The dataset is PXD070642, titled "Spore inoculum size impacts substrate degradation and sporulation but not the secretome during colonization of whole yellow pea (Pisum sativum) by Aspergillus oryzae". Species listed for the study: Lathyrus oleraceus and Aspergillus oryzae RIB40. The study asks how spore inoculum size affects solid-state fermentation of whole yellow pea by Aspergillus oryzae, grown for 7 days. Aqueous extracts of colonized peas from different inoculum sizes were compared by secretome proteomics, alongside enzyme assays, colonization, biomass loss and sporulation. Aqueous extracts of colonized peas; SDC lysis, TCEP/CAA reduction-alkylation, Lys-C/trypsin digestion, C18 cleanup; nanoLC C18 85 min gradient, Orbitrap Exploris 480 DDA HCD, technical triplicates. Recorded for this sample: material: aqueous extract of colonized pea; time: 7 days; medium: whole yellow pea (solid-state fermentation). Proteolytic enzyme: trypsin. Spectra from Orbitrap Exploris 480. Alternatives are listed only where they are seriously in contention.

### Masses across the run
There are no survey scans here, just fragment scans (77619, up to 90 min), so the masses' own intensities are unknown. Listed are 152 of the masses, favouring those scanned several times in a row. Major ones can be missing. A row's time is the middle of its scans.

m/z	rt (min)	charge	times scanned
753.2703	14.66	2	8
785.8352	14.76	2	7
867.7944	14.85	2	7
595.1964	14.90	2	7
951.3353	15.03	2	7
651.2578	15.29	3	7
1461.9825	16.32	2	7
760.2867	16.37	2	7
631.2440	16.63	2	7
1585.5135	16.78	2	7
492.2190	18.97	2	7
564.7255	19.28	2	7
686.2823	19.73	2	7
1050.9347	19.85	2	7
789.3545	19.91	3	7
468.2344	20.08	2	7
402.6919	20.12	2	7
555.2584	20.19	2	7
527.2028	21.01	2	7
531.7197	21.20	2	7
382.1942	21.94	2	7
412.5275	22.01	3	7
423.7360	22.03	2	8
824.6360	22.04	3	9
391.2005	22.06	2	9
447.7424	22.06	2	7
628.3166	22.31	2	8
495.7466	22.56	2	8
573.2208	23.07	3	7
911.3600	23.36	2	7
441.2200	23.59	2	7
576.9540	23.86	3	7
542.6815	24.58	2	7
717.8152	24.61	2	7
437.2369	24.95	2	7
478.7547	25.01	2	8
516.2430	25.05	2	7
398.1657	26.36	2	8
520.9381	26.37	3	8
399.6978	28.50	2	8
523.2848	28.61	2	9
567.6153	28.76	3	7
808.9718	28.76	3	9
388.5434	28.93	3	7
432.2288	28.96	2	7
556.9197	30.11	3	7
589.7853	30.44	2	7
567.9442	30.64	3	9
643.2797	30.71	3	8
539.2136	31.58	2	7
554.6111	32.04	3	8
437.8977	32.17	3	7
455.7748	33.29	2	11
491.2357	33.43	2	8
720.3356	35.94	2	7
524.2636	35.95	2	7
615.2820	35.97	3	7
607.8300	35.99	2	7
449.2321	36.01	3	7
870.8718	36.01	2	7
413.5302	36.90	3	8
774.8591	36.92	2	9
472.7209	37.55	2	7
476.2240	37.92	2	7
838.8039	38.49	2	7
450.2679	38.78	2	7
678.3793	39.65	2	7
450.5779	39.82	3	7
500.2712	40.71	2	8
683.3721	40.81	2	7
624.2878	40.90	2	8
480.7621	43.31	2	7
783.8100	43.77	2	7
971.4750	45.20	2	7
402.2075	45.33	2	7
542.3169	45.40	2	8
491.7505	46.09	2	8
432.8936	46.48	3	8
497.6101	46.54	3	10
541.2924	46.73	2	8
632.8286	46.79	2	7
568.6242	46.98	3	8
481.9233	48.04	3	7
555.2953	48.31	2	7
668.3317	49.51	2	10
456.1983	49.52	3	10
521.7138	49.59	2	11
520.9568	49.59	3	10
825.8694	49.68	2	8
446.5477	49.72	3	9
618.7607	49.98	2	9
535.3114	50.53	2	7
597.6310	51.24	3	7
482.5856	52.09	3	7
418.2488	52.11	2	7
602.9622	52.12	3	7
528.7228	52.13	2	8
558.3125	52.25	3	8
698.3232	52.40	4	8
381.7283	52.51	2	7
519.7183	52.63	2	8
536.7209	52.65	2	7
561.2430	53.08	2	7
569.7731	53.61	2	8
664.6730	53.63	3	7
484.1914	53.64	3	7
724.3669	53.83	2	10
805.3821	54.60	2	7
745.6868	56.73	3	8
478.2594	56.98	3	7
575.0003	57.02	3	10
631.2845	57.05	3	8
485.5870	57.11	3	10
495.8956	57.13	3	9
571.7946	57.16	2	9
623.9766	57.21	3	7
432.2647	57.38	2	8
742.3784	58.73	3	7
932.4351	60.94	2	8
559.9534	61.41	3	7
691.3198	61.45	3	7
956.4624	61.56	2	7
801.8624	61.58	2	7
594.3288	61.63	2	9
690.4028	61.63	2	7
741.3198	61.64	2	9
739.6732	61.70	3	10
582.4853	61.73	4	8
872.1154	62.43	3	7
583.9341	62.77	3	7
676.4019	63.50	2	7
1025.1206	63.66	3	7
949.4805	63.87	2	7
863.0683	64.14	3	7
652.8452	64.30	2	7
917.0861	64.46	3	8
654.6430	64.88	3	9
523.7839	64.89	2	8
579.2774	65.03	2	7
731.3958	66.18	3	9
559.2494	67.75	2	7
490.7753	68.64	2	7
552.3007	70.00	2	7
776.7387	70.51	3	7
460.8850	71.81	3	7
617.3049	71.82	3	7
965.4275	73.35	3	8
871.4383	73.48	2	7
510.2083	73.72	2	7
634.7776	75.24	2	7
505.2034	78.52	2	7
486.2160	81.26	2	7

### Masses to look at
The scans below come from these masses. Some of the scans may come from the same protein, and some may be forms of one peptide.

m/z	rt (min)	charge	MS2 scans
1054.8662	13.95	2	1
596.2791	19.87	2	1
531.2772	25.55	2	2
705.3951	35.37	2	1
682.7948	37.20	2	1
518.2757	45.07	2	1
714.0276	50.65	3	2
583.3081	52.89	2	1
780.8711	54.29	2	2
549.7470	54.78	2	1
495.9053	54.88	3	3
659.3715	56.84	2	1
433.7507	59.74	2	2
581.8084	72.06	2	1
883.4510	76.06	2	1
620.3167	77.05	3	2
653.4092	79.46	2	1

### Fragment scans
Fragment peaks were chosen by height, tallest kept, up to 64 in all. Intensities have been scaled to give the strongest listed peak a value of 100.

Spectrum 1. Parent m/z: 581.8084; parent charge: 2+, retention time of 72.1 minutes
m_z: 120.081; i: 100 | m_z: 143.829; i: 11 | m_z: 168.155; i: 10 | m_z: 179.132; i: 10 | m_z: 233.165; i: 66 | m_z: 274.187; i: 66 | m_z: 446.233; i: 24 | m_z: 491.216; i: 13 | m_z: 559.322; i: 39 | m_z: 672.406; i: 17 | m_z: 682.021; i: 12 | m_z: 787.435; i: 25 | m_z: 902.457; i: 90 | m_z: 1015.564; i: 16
Leading candidate: FLDDILGDVR (confident)
Peak identities: 120.081 is immonium F | 902.457 is y8+ | 233.165 is a2+ | 274.187 is y2+ | 559.322 is y5+ | 787.435 is y7+ | 446.233 is y4+ | 672.406 is y6+ | 491.216 is b4+

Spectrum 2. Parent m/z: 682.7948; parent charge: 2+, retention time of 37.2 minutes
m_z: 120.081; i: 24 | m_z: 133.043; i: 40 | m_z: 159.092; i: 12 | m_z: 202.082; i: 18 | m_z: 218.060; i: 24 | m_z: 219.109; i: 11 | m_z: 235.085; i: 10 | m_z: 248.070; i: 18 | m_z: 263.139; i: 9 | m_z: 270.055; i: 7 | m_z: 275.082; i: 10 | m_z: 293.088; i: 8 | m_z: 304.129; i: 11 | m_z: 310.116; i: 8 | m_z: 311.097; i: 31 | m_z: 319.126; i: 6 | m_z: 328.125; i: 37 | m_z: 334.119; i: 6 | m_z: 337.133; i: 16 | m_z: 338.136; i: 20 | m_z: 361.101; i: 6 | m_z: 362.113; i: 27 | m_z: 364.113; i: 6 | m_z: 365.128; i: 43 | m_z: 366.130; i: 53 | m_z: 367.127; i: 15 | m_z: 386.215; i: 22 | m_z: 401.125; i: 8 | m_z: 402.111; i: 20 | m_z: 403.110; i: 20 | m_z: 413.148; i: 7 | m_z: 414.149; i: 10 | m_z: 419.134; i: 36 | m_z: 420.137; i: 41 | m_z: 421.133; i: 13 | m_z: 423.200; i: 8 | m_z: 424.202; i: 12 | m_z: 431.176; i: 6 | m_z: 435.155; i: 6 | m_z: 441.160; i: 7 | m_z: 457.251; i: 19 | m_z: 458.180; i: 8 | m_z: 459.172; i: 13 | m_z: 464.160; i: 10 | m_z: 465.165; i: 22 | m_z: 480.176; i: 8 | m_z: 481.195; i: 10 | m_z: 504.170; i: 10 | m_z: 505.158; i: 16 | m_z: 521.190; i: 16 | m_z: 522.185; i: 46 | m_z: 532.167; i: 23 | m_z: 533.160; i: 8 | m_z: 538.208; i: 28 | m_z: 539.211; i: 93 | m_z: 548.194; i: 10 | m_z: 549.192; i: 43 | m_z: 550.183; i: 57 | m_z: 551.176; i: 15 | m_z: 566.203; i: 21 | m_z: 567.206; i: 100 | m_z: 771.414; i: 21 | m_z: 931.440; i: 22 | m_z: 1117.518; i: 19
Leading candidate: SC[+57.0215]WC[+57.0215]SNIAPNR (fairly confident)
Peak identities: 133.043 is immonium C(cam) | 386.215 is y3+ | 931.440 is y8+ | 771.414 is y7+ | 1117.518 is y9+ | 457.251 is y4+ | 248.070 is b2+ | 159.092 is immonium W

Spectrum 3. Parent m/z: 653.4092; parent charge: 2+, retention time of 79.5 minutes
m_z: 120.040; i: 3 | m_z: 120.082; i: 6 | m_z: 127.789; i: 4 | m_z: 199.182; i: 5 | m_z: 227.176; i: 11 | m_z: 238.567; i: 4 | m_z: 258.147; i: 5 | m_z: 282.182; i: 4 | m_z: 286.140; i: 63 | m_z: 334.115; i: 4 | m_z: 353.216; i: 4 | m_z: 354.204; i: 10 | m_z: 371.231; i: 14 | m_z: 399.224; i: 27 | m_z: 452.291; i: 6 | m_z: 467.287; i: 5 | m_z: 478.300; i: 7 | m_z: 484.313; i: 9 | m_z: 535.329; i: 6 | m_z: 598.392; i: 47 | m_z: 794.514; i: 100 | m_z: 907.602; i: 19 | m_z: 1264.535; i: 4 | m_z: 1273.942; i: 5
Leading candidate: GDLLLPVPALGIK (fairly confident)
Peak identities: 794.514 is y8+ | 286.140 is b3+ | 598.392 is y6+ | 399.224 is b4+ | 907.602 is y9+ | 371.231 is a4+ | 227.176 is internal-LL | 484.313 is y5-NH3+ | 478.300 is internal-PVPAL | 199.182 is internal-LL-CO | 258.147 is a3+ | 282.182 is internal-PAL

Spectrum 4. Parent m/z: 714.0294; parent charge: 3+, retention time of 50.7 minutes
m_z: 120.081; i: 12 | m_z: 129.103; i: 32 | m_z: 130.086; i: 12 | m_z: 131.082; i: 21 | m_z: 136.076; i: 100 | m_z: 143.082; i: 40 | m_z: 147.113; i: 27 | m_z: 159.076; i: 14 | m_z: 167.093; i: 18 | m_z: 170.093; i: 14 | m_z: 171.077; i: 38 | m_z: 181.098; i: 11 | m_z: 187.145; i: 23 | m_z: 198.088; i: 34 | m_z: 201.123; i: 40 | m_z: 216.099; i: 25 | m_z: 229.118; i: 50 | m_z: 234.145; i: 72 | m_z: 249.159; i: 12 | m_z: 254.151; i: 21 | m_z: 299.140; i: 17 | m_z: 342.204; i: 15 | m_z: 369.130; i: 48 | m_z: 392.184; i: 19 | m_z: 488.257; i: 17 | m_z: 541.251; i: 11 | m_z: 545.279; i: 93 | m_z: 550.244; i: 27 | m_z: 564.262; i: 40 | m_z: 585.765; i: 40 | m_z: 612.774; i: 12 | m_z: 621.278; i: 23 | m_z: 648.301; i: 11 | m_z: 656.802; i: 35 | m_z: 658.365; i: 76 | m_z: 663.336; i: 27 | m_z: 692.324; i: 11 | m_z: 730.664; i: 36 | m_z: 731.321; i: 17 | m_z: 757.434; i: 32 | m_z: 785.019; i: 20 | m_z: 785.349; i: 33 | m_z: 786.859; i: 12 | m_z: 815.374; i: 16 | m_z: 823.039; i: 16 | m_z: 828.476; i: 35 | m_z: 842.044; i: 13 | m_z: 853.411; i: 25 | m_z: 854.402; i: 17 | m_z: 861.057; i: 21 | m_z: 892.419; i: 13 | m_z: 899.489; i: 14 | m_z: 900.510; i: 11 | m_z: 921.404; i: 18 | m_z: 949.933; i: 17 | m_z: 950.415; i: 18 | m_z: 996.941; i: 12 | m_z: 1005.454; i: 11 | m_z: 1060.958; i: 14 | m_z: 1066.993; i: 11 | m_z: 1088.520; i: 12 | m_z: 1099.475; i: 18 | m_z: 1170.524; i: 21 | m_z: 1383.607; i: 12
Leading candidate: AIHATFDNDGGAAAAVLGGNAAR (fairly confident)
Peak identities: 545.279 is y6+ | 658.365 is y7+ | 585.765 is b12++ | 828.476 is y9+ | 656.802 is b14++ | 757.434 is y8+ | 550.244 is b11++ | 621.278 is b13++ | 1170.524 is b12+ | 1099.475 is b11+ | 488.257 is y5+ | 815.374 is y18-NH3++ | 899.489 is y10+ | 120.081 is immonium F | 1383.607 is b15+ | 612.774 is b13-NH3++ | 692.324 is b15++

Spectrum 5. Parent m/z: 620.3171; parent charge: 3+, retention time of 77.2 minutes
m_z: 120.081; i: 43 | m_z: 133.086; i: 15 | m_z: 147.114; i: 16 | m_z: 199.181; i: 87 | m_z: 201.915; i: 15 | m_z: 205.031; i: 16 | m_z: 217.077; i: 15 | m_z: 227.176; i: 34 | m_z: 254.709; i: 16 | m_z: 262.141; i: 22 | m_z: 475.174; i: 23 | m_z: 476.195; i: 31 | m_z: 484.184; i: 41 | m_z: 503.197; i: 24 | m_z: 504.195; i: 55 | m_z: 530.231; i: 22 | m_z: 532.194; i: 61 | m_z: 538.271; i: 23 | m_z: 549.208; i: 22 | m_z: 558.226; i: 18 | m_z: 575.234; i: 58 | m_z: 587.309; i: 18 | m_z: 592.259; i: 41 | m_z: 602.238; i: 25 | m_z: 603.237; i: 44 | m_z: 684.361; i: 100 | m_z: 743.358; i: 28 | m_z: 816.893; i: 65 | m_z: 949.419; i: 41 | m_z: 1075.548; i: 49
Leading candidate: LLFGTDHPFFPPLDDK (fairly confident)
Peak identities: 684.361 is y6+ | 199.181 is a2+ | 816.893 is y14++ | 1075.548 is y9+ | 120.081 is immonium F | 227.176 is b2+ | 743.358 is y13++ | 538.271 is y9++ | 262.141 is y2+ | 587.309 is y5+ | 147.114 is y1+

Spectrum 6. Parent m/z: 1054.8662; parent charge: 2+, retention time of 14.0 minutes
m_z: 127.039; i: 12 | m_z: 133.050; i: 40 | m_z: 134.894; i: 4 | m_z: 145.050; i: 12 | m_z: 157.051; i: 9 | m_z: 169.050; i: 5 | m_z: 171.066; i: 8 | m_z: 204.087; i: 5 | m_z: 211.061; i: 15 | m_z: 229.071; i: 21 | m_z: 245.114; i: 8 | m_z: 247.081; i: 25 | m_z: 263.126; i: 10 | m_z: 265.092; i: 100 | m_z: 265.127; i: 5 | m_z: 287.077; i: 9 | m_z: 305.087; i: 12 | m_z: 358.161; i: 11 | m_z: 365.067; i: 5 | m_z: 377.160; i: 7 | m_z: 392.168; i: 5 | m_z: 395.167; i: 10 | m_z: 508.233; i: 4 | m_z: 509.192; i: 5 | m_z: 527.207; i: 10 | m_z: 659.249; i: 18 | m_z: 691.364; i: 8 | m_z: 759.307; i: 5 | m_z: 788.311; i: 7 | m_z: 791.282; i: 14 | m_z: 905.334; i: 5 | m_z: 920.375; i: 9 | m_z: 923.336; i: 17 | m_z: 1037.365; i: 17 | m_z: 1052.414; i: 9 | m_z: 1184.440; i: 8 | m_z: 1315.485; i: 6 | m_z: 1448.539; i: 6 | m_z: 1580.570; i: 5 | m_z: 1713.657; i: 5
Leading candidate: not identified

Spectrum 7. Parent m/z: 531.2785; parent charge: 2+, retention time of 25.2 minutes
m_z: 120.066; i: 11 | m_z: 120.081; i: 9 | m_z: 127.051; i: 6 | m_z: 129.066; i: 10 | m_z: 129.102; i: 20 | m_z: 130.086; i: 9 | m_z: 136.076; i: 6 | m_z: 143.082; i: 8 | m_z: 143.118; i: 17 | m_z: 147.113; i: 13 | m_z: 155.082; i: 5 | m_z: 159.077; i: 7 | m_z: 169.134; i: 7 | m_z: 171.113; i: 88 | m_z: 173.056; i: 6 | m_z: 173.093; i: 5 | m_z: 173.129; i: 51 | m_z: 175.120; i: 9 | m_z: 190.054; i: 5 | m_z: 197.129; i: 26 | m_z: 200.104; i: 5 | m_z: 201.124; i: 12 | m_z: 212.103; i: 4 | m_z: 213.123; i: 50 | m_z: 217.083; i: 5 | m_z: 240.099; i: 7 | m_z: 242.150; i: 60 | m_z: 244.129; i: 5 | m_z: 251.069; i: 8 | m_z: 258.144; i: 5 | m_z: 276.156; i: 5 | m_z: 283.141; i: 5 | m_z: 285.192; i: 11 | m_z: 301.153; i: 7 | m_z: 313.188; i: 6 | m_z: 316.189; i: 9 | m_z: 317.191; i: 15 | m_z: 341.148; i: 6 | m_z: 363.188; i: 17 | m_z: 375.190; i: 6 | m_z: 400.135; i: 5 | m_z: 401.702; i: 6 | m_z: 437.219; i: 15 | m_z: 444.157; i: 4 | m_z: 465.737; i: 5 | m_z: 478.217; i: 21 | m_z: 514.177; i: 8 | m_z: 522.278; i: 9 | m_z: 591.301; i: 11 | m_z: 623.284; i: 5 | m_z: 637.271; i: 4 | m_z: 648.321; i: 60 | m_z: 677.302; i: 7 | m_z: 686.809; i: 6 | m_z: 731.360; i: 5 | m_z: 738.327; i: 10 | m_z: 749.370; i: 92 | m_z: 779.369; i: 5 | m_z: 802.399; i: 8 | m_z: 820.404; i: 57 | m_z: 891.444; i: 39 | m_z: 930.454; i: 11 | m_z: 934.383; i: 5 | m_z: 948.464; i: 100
Leading candidate: LGAATGIDSEK (confident)
Peak identities: 948.464 is y10+ | 749.370 is y7+ | 171.113 is b2+ | 648.321 is y6+ | 242.150 is b3+ | 820.404 is y8+ | 891.444 is y9+ | 478.217 is y4+ | 129.102 is y1-H2O+ | 363.188 is y3+ | 143.118 is a2+ | 437.219 is y9-H2O++ | 147.113 is y1+ | 285.192 is a4+ | 930.454 is y10-H2O+ | 591.301 is y5+ | 129.066 is internal-GA | 130.086 is y1-NH3+ | 522.278 is parent-H2O++ | 802.399 is y8-H2O+ | 143.082 is internal-AA | 159.077 is internal-TG | 301.153 is internal-GAAT | 313.188 is b4+ | 375.190 is y7++ | 401.702 is y8-H2O++ | 155.082 is internal-AT-H2O | 173.093 is internal-AT | 217.083 is internal-SE | 276.156 is y2+ | 200.104 is internal-GAA | 731.360 is y7-H2O+ | 244.129 is internal-AAT | 258.144 is y2-H2O+

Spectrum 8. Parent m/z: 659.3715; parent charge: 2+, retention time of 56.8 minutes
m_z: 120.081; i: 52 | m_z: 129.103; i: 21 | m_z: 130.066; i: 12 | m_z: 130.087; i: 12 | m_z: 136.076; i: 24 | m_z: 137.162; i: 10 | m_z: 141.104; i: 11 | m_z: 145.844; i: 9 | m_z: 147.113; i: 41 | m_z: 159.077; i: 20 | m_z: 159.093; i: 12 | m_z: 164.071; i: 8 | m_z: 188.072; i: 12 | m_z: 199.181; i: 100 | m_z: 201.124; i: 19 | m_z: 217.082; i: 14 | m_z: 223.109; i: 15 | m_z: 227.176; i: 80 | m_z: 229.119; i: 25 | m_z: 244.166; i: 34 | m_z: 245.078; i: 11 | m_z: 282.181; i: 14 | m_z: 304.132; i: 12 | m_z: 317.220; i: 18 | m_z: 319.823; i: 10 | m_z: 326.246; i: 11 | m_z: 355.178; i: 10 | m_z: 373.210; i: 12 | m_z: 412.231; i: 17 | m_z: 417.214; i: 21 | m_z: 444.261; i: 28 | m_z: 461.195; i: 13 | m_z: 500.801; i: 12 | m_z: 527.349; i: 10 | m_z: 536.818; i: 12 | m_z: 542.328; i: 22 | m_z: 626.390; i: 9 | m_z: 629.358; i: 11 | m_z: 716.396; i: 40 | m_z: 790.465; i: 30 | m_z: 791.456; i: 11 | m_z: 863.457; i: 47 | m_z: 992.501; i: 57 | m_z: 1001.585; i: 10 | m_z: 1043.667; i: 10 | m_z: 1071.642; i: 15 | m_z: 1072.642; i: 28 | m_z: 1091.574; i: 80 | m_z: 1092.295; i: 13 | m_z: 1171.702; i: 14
Leading candidate: IIVEFSSPNIAK (confident)
Peak identities: 199.181 is a2+ | 1091.574 is y10+ | 227.176 is b2+ | 992.501 is y9+ | 120.081 is immonium F | 863.457 is y8+ | 147.113 is y1+ | 716.396 is y7+ | 229.119 is internal-VE | 542.328 is y5+ | 129.103 is y1-H2O+ | 201.124 is y2-NH3+ | 130.087 is y1-NH3+ | 629.358 is y6+ | 326.246 is b3+

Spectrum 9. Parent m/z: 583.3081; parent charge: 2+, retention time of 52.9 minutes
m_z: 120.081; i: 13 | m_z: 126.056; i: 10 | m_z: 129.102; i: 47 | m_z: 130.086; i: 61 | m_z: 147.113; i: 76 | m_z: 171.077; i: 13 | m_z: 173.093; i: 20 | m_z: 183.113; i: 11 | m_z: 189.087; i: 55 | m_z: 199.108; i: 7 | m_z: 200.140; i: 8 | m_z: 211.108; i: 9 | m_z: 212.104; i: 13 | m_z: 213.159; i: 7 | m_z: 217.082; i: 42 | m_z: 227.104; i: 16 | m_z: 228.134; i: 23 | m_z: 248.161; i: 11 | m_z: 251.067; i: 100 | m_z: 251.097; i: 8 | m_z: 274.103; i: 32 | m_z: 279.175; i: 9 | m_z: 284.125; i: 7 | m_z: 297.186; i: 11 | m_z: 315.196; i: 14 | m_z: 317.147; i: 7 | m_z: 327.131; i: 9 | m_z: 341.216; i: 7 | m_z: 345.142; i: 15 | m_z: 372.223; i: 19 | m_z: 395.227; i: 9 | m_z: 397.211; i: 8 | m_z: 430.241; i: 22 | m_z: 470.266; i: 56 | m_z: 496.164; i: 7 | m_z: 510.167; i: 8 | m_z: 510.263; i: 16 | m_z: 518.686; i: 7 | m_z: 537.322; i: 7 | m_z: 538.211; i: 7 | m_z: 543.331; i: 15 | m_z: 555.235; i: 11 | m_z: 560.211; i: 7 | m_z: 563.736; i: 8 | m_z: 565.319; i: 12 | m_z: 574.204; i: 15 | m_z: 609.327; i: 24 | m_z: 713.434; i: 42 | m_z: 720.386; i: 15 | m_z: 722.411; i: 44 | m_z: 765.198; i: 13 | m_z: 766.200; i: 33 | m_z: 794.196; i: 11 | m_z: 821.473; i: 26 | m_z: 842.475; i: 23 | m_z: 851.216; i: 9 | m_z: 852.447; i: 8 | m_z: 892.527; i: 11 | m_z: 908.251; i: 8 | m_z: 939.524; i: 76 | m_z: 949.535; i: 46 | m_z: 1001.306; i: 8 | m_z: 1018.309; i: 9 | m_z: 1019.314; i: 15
Leading candidate: SEGAVIVDFTK (confident)
Peak identities: 147.113 is y1+ | 130.086 is y1-NH3+ | 189.087 is a2+ | 129.102 is y1-H2O+ | 949.535 is y9+ | 722.411 is y6+ | 217.082 is b2+ | 274.103 is b3+ | 821.473 is y7+ | 609.327 is y5+ | 228.134 is internal-GAV | 510.263 is y4+ | 345.142 is b4+ | 120.081 is immonium F | 892.527 is y8+ | 248.161 is y2+ | 395.227 is y3+ | 327.131 is b4-H2O+ | 317.147 is a4+

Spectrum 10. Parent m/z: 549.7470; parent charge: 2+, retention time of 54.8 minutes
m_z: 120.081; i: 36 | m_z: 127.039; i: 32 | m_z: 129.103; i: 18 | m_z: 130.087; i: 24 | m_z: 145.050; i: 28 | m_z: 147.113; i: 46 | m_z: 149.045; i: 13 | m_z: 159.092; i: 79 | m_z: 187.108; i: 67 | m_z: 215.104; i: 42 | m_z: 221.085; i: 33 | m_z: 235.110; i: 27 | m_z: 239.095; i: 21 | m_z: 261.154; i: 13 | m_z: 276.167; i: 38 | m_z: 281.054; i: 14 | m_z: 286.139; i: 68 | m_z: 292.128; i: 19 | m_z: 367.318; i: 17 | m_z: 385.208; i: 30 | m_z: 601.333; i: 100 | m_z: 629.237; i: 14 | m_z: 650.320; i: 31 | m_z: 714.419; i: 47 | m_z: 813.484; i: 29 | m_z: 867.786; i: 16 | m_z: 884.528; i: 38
Leading candidate: not identified
Some peaks fit a peptide that may have been co-isolated: DVAVIPLDTR/2 at m/z 549.81, with 215.104 is b2+ | 276.167 is y2+ | 286.139 is b3+ | 385.208 is b4+ | 601.333 is y5+ | 714.419 is y6+ | 813.484 is y7+

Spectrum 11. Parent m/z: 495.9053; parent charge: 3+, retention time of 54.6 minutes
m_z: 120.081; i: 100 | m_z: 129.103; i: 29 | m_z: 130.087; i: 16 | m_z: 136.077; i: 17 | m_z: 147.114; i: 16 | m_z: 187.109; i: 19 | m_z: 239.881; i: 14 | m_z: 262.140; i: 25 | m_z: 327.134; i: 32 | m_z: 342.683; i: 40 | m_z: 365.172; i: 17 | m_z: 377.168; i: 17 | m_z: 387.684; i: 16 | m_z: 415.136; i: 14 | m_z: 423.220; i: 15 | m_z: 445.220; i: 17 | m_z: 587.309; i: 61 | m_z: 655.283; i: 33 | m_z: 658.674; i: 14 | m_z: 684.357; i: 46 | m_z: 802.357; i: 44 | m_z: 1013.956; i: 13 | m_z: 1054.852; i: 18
Against scan 5, the neutral mass is about 373.24 Da lighter. Recurring here: scan 5's y1+, y2+, y5+ and y6+.
Leading candidate: GTDHPFFPPLDDK (confident)
Peak identities: 120.081 is immonium F | 587.309 is y5+ | 684.357 is y6+ | 802.357 is b7+ | 342.683 is y6++ | 655.283 is b6+ | 129.103 is y1-H2O+ | 262.140 is y2+ | 377.168 is y3+ | 130.087 is y1-NH3+ | 147.114 is y1+

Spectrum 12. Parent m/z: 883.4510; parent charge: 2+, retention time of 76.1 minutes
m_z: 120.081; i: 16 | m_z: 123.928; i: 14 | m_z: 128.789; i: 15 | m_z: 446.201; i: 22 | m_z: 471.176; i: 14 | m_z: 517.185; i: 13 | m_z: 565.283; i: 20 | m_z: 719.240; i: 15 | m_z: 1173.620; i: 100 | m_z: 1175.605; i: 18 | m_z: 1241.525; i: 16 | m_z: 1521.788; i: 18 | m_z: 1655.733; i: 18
Leading candidate: FPNSFPSLNPVDIYR (tentative)
Peak identities: 1173.620 is y10+ | 446.201 is b4+ | 1521.788 is y13+ | 120.081 is immonium F

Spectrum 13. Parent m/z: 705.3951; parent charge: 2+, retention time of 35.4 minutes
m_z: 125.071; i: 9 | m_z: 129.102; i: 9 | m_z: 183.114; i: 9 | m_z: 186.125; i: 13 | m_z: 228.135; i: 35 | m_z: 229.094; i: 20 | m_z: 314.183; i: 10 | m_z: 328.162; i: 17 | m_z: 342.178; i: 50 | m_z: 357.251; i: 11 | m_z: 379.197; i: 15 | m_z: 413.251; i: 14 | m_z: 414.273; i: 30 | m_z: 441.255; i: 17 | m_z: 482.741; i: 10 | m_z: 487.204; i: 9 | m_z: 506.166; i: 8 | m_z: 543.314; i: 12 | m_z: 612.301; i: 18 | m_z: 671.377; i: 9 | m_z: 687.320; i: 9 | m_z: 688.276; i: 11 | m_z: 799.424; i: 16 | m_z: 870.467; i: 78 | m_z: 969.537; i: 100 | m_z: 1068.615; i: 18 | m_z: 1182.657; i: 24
Leading candidate: INNVVAQQEGPIK (fairly confident)
Peak identities: 969.537 is y9+ | 870.467 is y8+ | 342.178 is b3+ | 228.135 is b2+ | 414.273 is y4+ | 1182.657 is y11+ | 229.094 is internal-NN | 1068.615 is y10+ | 328.162 is internal-NNV | 799.424 is y7+ | 543.314 is y5+ | 357.251 is y3+ | 314.183 is a3+ | 129.102 is y1-H2O+ | 671.377 is y6+

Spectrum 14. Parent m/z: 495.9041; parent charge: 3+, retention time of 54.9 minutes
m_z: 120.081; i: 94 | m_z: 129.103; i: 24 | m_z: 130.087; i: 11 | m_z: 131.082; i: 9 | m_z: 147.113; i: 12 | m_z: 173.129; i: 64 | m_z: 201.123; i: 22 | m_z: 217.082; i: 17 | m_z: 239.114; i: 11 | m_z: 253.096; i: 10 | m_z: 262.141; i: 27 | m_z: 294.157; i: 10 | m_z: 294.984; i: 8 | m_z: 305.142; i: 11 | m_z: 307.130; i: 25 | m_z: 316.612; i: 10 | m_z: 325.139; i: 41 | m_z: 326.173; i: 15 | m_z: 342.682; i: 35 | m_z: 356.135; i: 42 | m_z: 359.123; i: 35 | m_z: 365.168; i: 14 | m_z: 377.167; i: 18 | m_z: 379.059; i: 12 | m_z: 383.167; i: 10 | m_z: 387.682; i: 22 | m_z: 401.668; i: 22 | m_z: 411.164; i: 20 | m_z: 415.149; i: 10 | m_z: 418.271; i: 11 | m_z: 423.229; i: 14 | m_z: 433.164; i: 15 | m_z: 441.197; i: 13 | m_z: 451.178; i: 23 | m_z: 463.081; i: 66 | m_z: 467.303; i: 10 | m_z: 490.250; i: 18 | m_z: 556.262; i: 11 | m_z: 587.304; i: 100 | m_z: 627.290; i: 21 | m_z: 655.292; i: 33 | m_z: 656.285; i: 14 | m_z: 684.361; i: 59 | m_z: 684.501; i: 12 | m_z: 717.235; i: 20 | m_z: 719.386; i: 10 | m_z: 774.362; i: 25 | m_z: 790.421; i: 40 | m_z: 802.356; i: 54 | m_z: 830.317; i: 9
The same precursor as scan 11 and at about the same time. The peaks in common include scan 11's b6+, b7+, y1+, y2+, y3+, y5+, y6+ and y6++.
Leading candidate: GTDHPFFPPLDDK (confident)
Peak identities: 587.304 is y5+ | 120.081 is immonium F | 684.361 is y6+ | 802.356 is b7+ | 342.682 is y6++ | 655.292 is b6+ | 262.141 is y2+ | 774.362 is a7+ | 129.103 is y1-H2O+ | 627.290 is a6+ | 411.164 is b4+ | 377.167 is y3+ | 490.250 is y4+ | 217.082 is internal-TD | 326.173 is internal-PLD | 423.229 is internal-PPLD | 441.197 is b8-H2O++ | 147.113 is y1+ | 130.087 is y1-NH3+ | 253.096 is internal-DH | 383.167 is a4+ | 294.157 is y5++ | 131.082 is a2+

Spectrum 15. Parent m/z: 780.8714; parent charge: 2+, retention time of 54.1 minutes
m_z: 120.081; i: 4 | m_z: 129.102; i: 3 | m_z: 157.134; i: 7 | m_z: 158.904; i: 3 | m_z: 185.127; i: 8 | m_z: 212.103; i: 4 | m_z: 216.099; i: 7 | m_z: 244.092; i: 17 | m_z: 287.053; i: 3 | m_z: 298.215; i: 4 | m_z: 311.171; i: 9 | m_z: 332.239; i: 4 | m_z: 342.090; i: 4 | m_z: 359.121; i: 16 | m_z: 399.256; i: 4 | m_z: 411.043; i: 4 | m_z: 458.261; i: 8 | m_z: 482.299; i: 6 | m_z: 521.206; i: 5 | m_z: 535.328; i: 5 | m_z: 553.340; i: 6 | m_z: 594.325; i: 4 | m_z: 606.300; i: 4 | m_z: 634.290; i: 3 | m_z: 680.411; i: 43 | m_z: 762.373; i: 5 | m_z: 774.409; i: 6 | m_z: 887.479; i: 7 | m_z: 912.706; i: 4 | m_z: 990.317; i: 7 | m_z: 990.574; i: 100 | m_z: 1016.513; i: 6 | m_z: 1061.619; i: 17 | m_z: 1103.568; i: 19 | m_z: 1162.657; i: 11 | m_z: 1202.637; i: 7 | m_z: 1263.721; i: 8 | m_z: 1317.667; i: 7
Leading candidate: NEDVSELEQELQK (confident)
Peak identities: 1103.568 is y9+ | 244.092 is b2+ | 359.121 is b3+ | 216.099 is a2+ | 1202.637 is y10+ | 1317.667 is y11+ | 887.479 is y7+ | 774.409 is y6+ | 1016.513 is y8+ | 342.090 is b3-NH3+ | 129.102 is y1-H2O+
Probable co-eluting peptide: AILTTAPNVPPPITR/2 at m/z 780.96, with 298.215 is b3+ | 680.411 is y6+ | 990.574 is y9+ | 1061.619 is y10+ | 1162.657 is y11+ | 1263.721 is y12+

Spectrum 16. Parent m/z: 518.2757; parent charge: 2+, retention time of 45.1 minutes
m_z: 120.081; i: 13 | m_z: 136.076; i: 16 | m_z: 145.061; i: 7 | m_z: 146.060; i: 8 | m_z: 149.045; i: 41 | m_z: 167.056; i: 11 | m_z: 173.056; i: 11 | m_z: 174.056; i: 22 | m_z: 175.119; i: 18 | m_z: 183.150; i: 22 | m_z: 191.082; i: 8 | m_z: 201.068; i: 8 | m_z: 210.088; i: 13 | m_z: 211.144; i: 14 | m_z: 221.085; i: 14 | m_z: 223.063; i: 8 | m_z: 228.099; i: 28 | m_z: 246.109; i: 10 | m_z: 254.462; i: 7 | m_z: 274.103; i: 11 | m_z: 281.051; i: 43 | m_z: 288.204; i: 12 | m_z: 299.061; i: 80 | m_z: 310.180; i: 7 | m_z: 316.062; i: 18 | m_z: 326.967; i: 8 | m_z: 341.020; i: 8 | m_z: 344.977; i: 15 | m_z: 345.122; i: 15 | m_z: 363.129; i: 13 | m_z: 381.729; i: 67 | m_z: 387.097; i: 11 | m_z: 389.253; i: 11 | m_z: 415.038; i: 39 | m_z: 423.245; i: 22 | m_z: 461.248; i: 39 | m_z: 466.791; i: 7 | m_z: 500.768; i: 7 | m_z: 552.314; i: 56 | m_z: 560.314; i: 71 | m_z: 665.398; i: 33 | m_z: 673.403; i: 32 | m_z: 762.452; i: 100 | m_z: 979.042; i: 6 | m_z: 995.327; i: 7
Leading candidate: DGTPLYLTR (confident)
Peak identities: 762.452 is y6+ | 381.729 is y6++ | 552.314 is y4+ | 665.398 is y5+ | 423.245 is y7-H2O++ | 175.119 is y1+ | 136.076 is immonium Y | 274.103 is b3+ | 173.056 is b2+ | 389.253 is y3+ | 246.109 is a3+ | 145.061 is a2+

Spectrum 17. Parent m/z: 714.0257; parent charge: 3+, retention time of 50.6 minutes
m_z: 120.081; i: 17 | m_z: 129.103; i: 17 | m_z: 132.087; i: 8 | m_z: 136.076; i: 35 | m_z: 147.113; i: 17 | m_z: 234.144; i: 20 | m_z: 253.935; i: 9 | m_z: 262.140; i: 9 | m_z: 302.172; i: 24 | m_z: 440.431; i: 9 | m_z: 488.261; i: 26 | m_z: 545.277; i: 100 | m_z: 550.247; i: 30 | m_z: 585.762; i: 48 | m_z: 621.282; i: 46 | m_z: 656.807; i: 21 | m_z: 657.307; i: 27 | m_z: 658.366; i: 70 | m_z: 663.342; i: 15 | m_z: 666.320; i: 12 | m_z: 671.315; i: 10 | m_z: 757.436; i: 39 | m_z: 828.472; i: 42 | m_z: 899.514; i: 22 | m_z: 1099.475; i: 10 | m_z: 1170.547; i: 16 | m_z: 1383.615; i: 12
Same precursor as scan 4 and at about the same time. The peaks in common include that scan's b13++, b14++, b15+, y5+, y6+, y7+, y8+ and y9+.
Leading candidate: AIHATFDNDGGAAAAVLGGNAAR (fairly confident)
Peak identities: 545.277 is y6+ | 658.366 is y7+ | 585.762 is b12++ | 621.282 is b13++ | 828.472 is y9+ | 757.436 is y8+ | 550.247 is b11++ | 657.307 is b14++ isotope | 488.261 is y5+ | 899.514 is y10+ | 656.807 is b14++ | 120.081 is immonium F | 1383.615 is b15+ | 1099.475 is b11+

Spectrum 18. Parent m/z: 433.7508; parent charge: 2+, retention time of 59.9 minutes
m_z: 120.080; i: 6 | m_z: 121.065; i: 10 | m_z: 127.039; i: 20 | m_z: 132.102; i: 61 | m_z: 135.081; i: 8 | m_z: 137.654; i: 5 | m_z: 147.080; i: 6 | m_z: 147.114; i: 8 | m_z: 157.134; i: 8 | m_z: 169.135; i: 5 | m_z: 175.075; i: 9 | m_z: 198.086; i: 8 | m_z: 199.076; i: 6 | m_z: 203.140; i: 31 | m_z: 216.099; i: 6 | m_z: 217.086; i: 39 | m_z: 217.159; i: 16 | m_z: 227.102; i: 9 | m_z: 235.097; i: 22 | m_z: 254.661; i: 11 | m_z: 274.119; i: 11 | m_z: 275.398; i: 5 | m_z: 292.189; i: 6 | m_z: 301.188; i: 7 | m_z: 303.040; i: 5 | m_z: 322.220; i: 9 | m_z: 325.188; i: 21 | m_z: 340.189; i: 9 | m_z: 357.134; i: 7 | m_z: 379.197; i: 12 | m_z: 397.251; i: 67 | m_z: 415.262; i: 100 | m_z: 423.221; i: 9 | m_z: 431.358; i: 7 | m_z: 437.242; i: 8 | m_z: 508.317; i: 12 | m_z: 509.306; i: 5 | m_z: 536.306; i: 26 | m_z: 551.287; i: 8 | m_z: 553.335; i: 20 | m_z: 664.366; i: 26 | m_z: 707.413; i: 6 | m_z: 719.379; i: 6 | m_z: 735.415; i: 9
Leading candidate: IEPPLNAI (fairly confident)
Peak identities: 132.102 is y1+ | 203.140 is y2+ | 664.366 is b6+ | 325.188 is internal-PLN | 735.415 is b7+ | 340.189 is b3+ | 437.242 is b4+ | 707.413 is a7+

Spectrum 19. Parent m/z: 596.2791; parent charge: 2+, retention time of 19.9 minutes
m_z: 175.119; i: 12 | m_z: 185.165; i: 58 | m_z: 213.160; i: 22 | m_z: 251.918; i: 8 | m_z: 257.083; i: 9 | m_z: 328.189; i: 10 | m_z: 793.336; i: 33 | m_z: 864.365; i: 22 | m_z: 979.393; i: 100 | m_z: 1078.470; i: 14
Leading candidate: LVDASEDESAR (confident)
Peak identities: 979.393 is y9+ | 185.165 is a2+ | 793.336 is y7+ | 864.365 is y8+ | 213.160 is b2+ | 1078.470 is y10+ | 175.119 is y1+ | 328.189 is b3+

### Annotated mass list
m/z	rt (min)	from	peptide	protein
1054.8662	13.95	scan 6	unlabelled	-
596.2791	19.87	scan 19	LVDASEDESAR	arginine--tRNA ligase (Q2UFN1)
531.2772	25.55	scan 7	LGAATGIDSEK	arginine--tRNA ligase (Q2UFN1)
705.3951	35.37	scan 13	INNVVAQQEGPIK	arginine--tRNA ligase (Q2UFN1)
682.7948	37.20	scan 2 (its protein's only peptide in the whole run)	SC[+57.0215]WC[+57.0215]SNIAPNR	DNA, SC020 (Q2U459) (rests on one peptide)
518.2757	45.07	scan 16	DGTPLYLTR	arginine--tRNA ligase (Q2UFN1)
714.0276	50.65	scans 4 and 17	AIHATFDNDGGAAAAVLGGNAAR	DNA, SC113 (Q2U658)
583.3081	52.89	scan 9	SEGAVIVDFTK	arginine--tRNA ligase (Q2UFN1)
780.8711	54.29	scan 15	NEDVSELEQELQK	arginine--tRNA ligase (Q2UFN1)
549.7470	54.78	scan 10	unlabelled	-
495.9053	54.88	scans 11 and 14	GTDHPFFPPLDDK	DNA, SC113 (Q2U658)
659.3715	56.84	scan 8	IIVEFSSPNIAK	arginine--tRNA ligase (Q2UFN1)
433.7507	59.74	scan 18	IEPPLNAI	Pentatricopeptide repeat-containing protein (A0A9D4ZXA0)
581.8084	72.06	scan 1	FLDDILGDVR	arginine--tRNA ligase (Q2UFN1)
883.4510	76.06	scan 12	FPNSFPSLNPVDIYR (uncertain)	arginine--tRNA ligase (Q2UFN1), if the peptide is right
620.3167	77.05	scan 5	LLFGTDHPFFPPLDDK	DNA, SC113 (Q2U658)
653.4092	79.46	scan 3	GDLLLPVPALGIK	arginine--tRNA ligase (Q2UFN1)

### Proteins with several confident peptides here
- Scans 1, 3, 7, 8, 9, 13, 15, 16 and 19: 9 peptides of arginine--tRNA ligase (AO090026000140, Q2UFN1). These scans cover residues 46-56, 70-82, 158-169, 240-252, 265-288, 357-367, 382-390 and 458-467 of its 651 residues. Scan 12 may belong here too.
- Scans 4, 5, 11, 14 and 17: 3 peptides of DNA, SC113 (AO090120000370, Q2U658). These scans cover residues 327-342 and 355-377 of its 382 residues.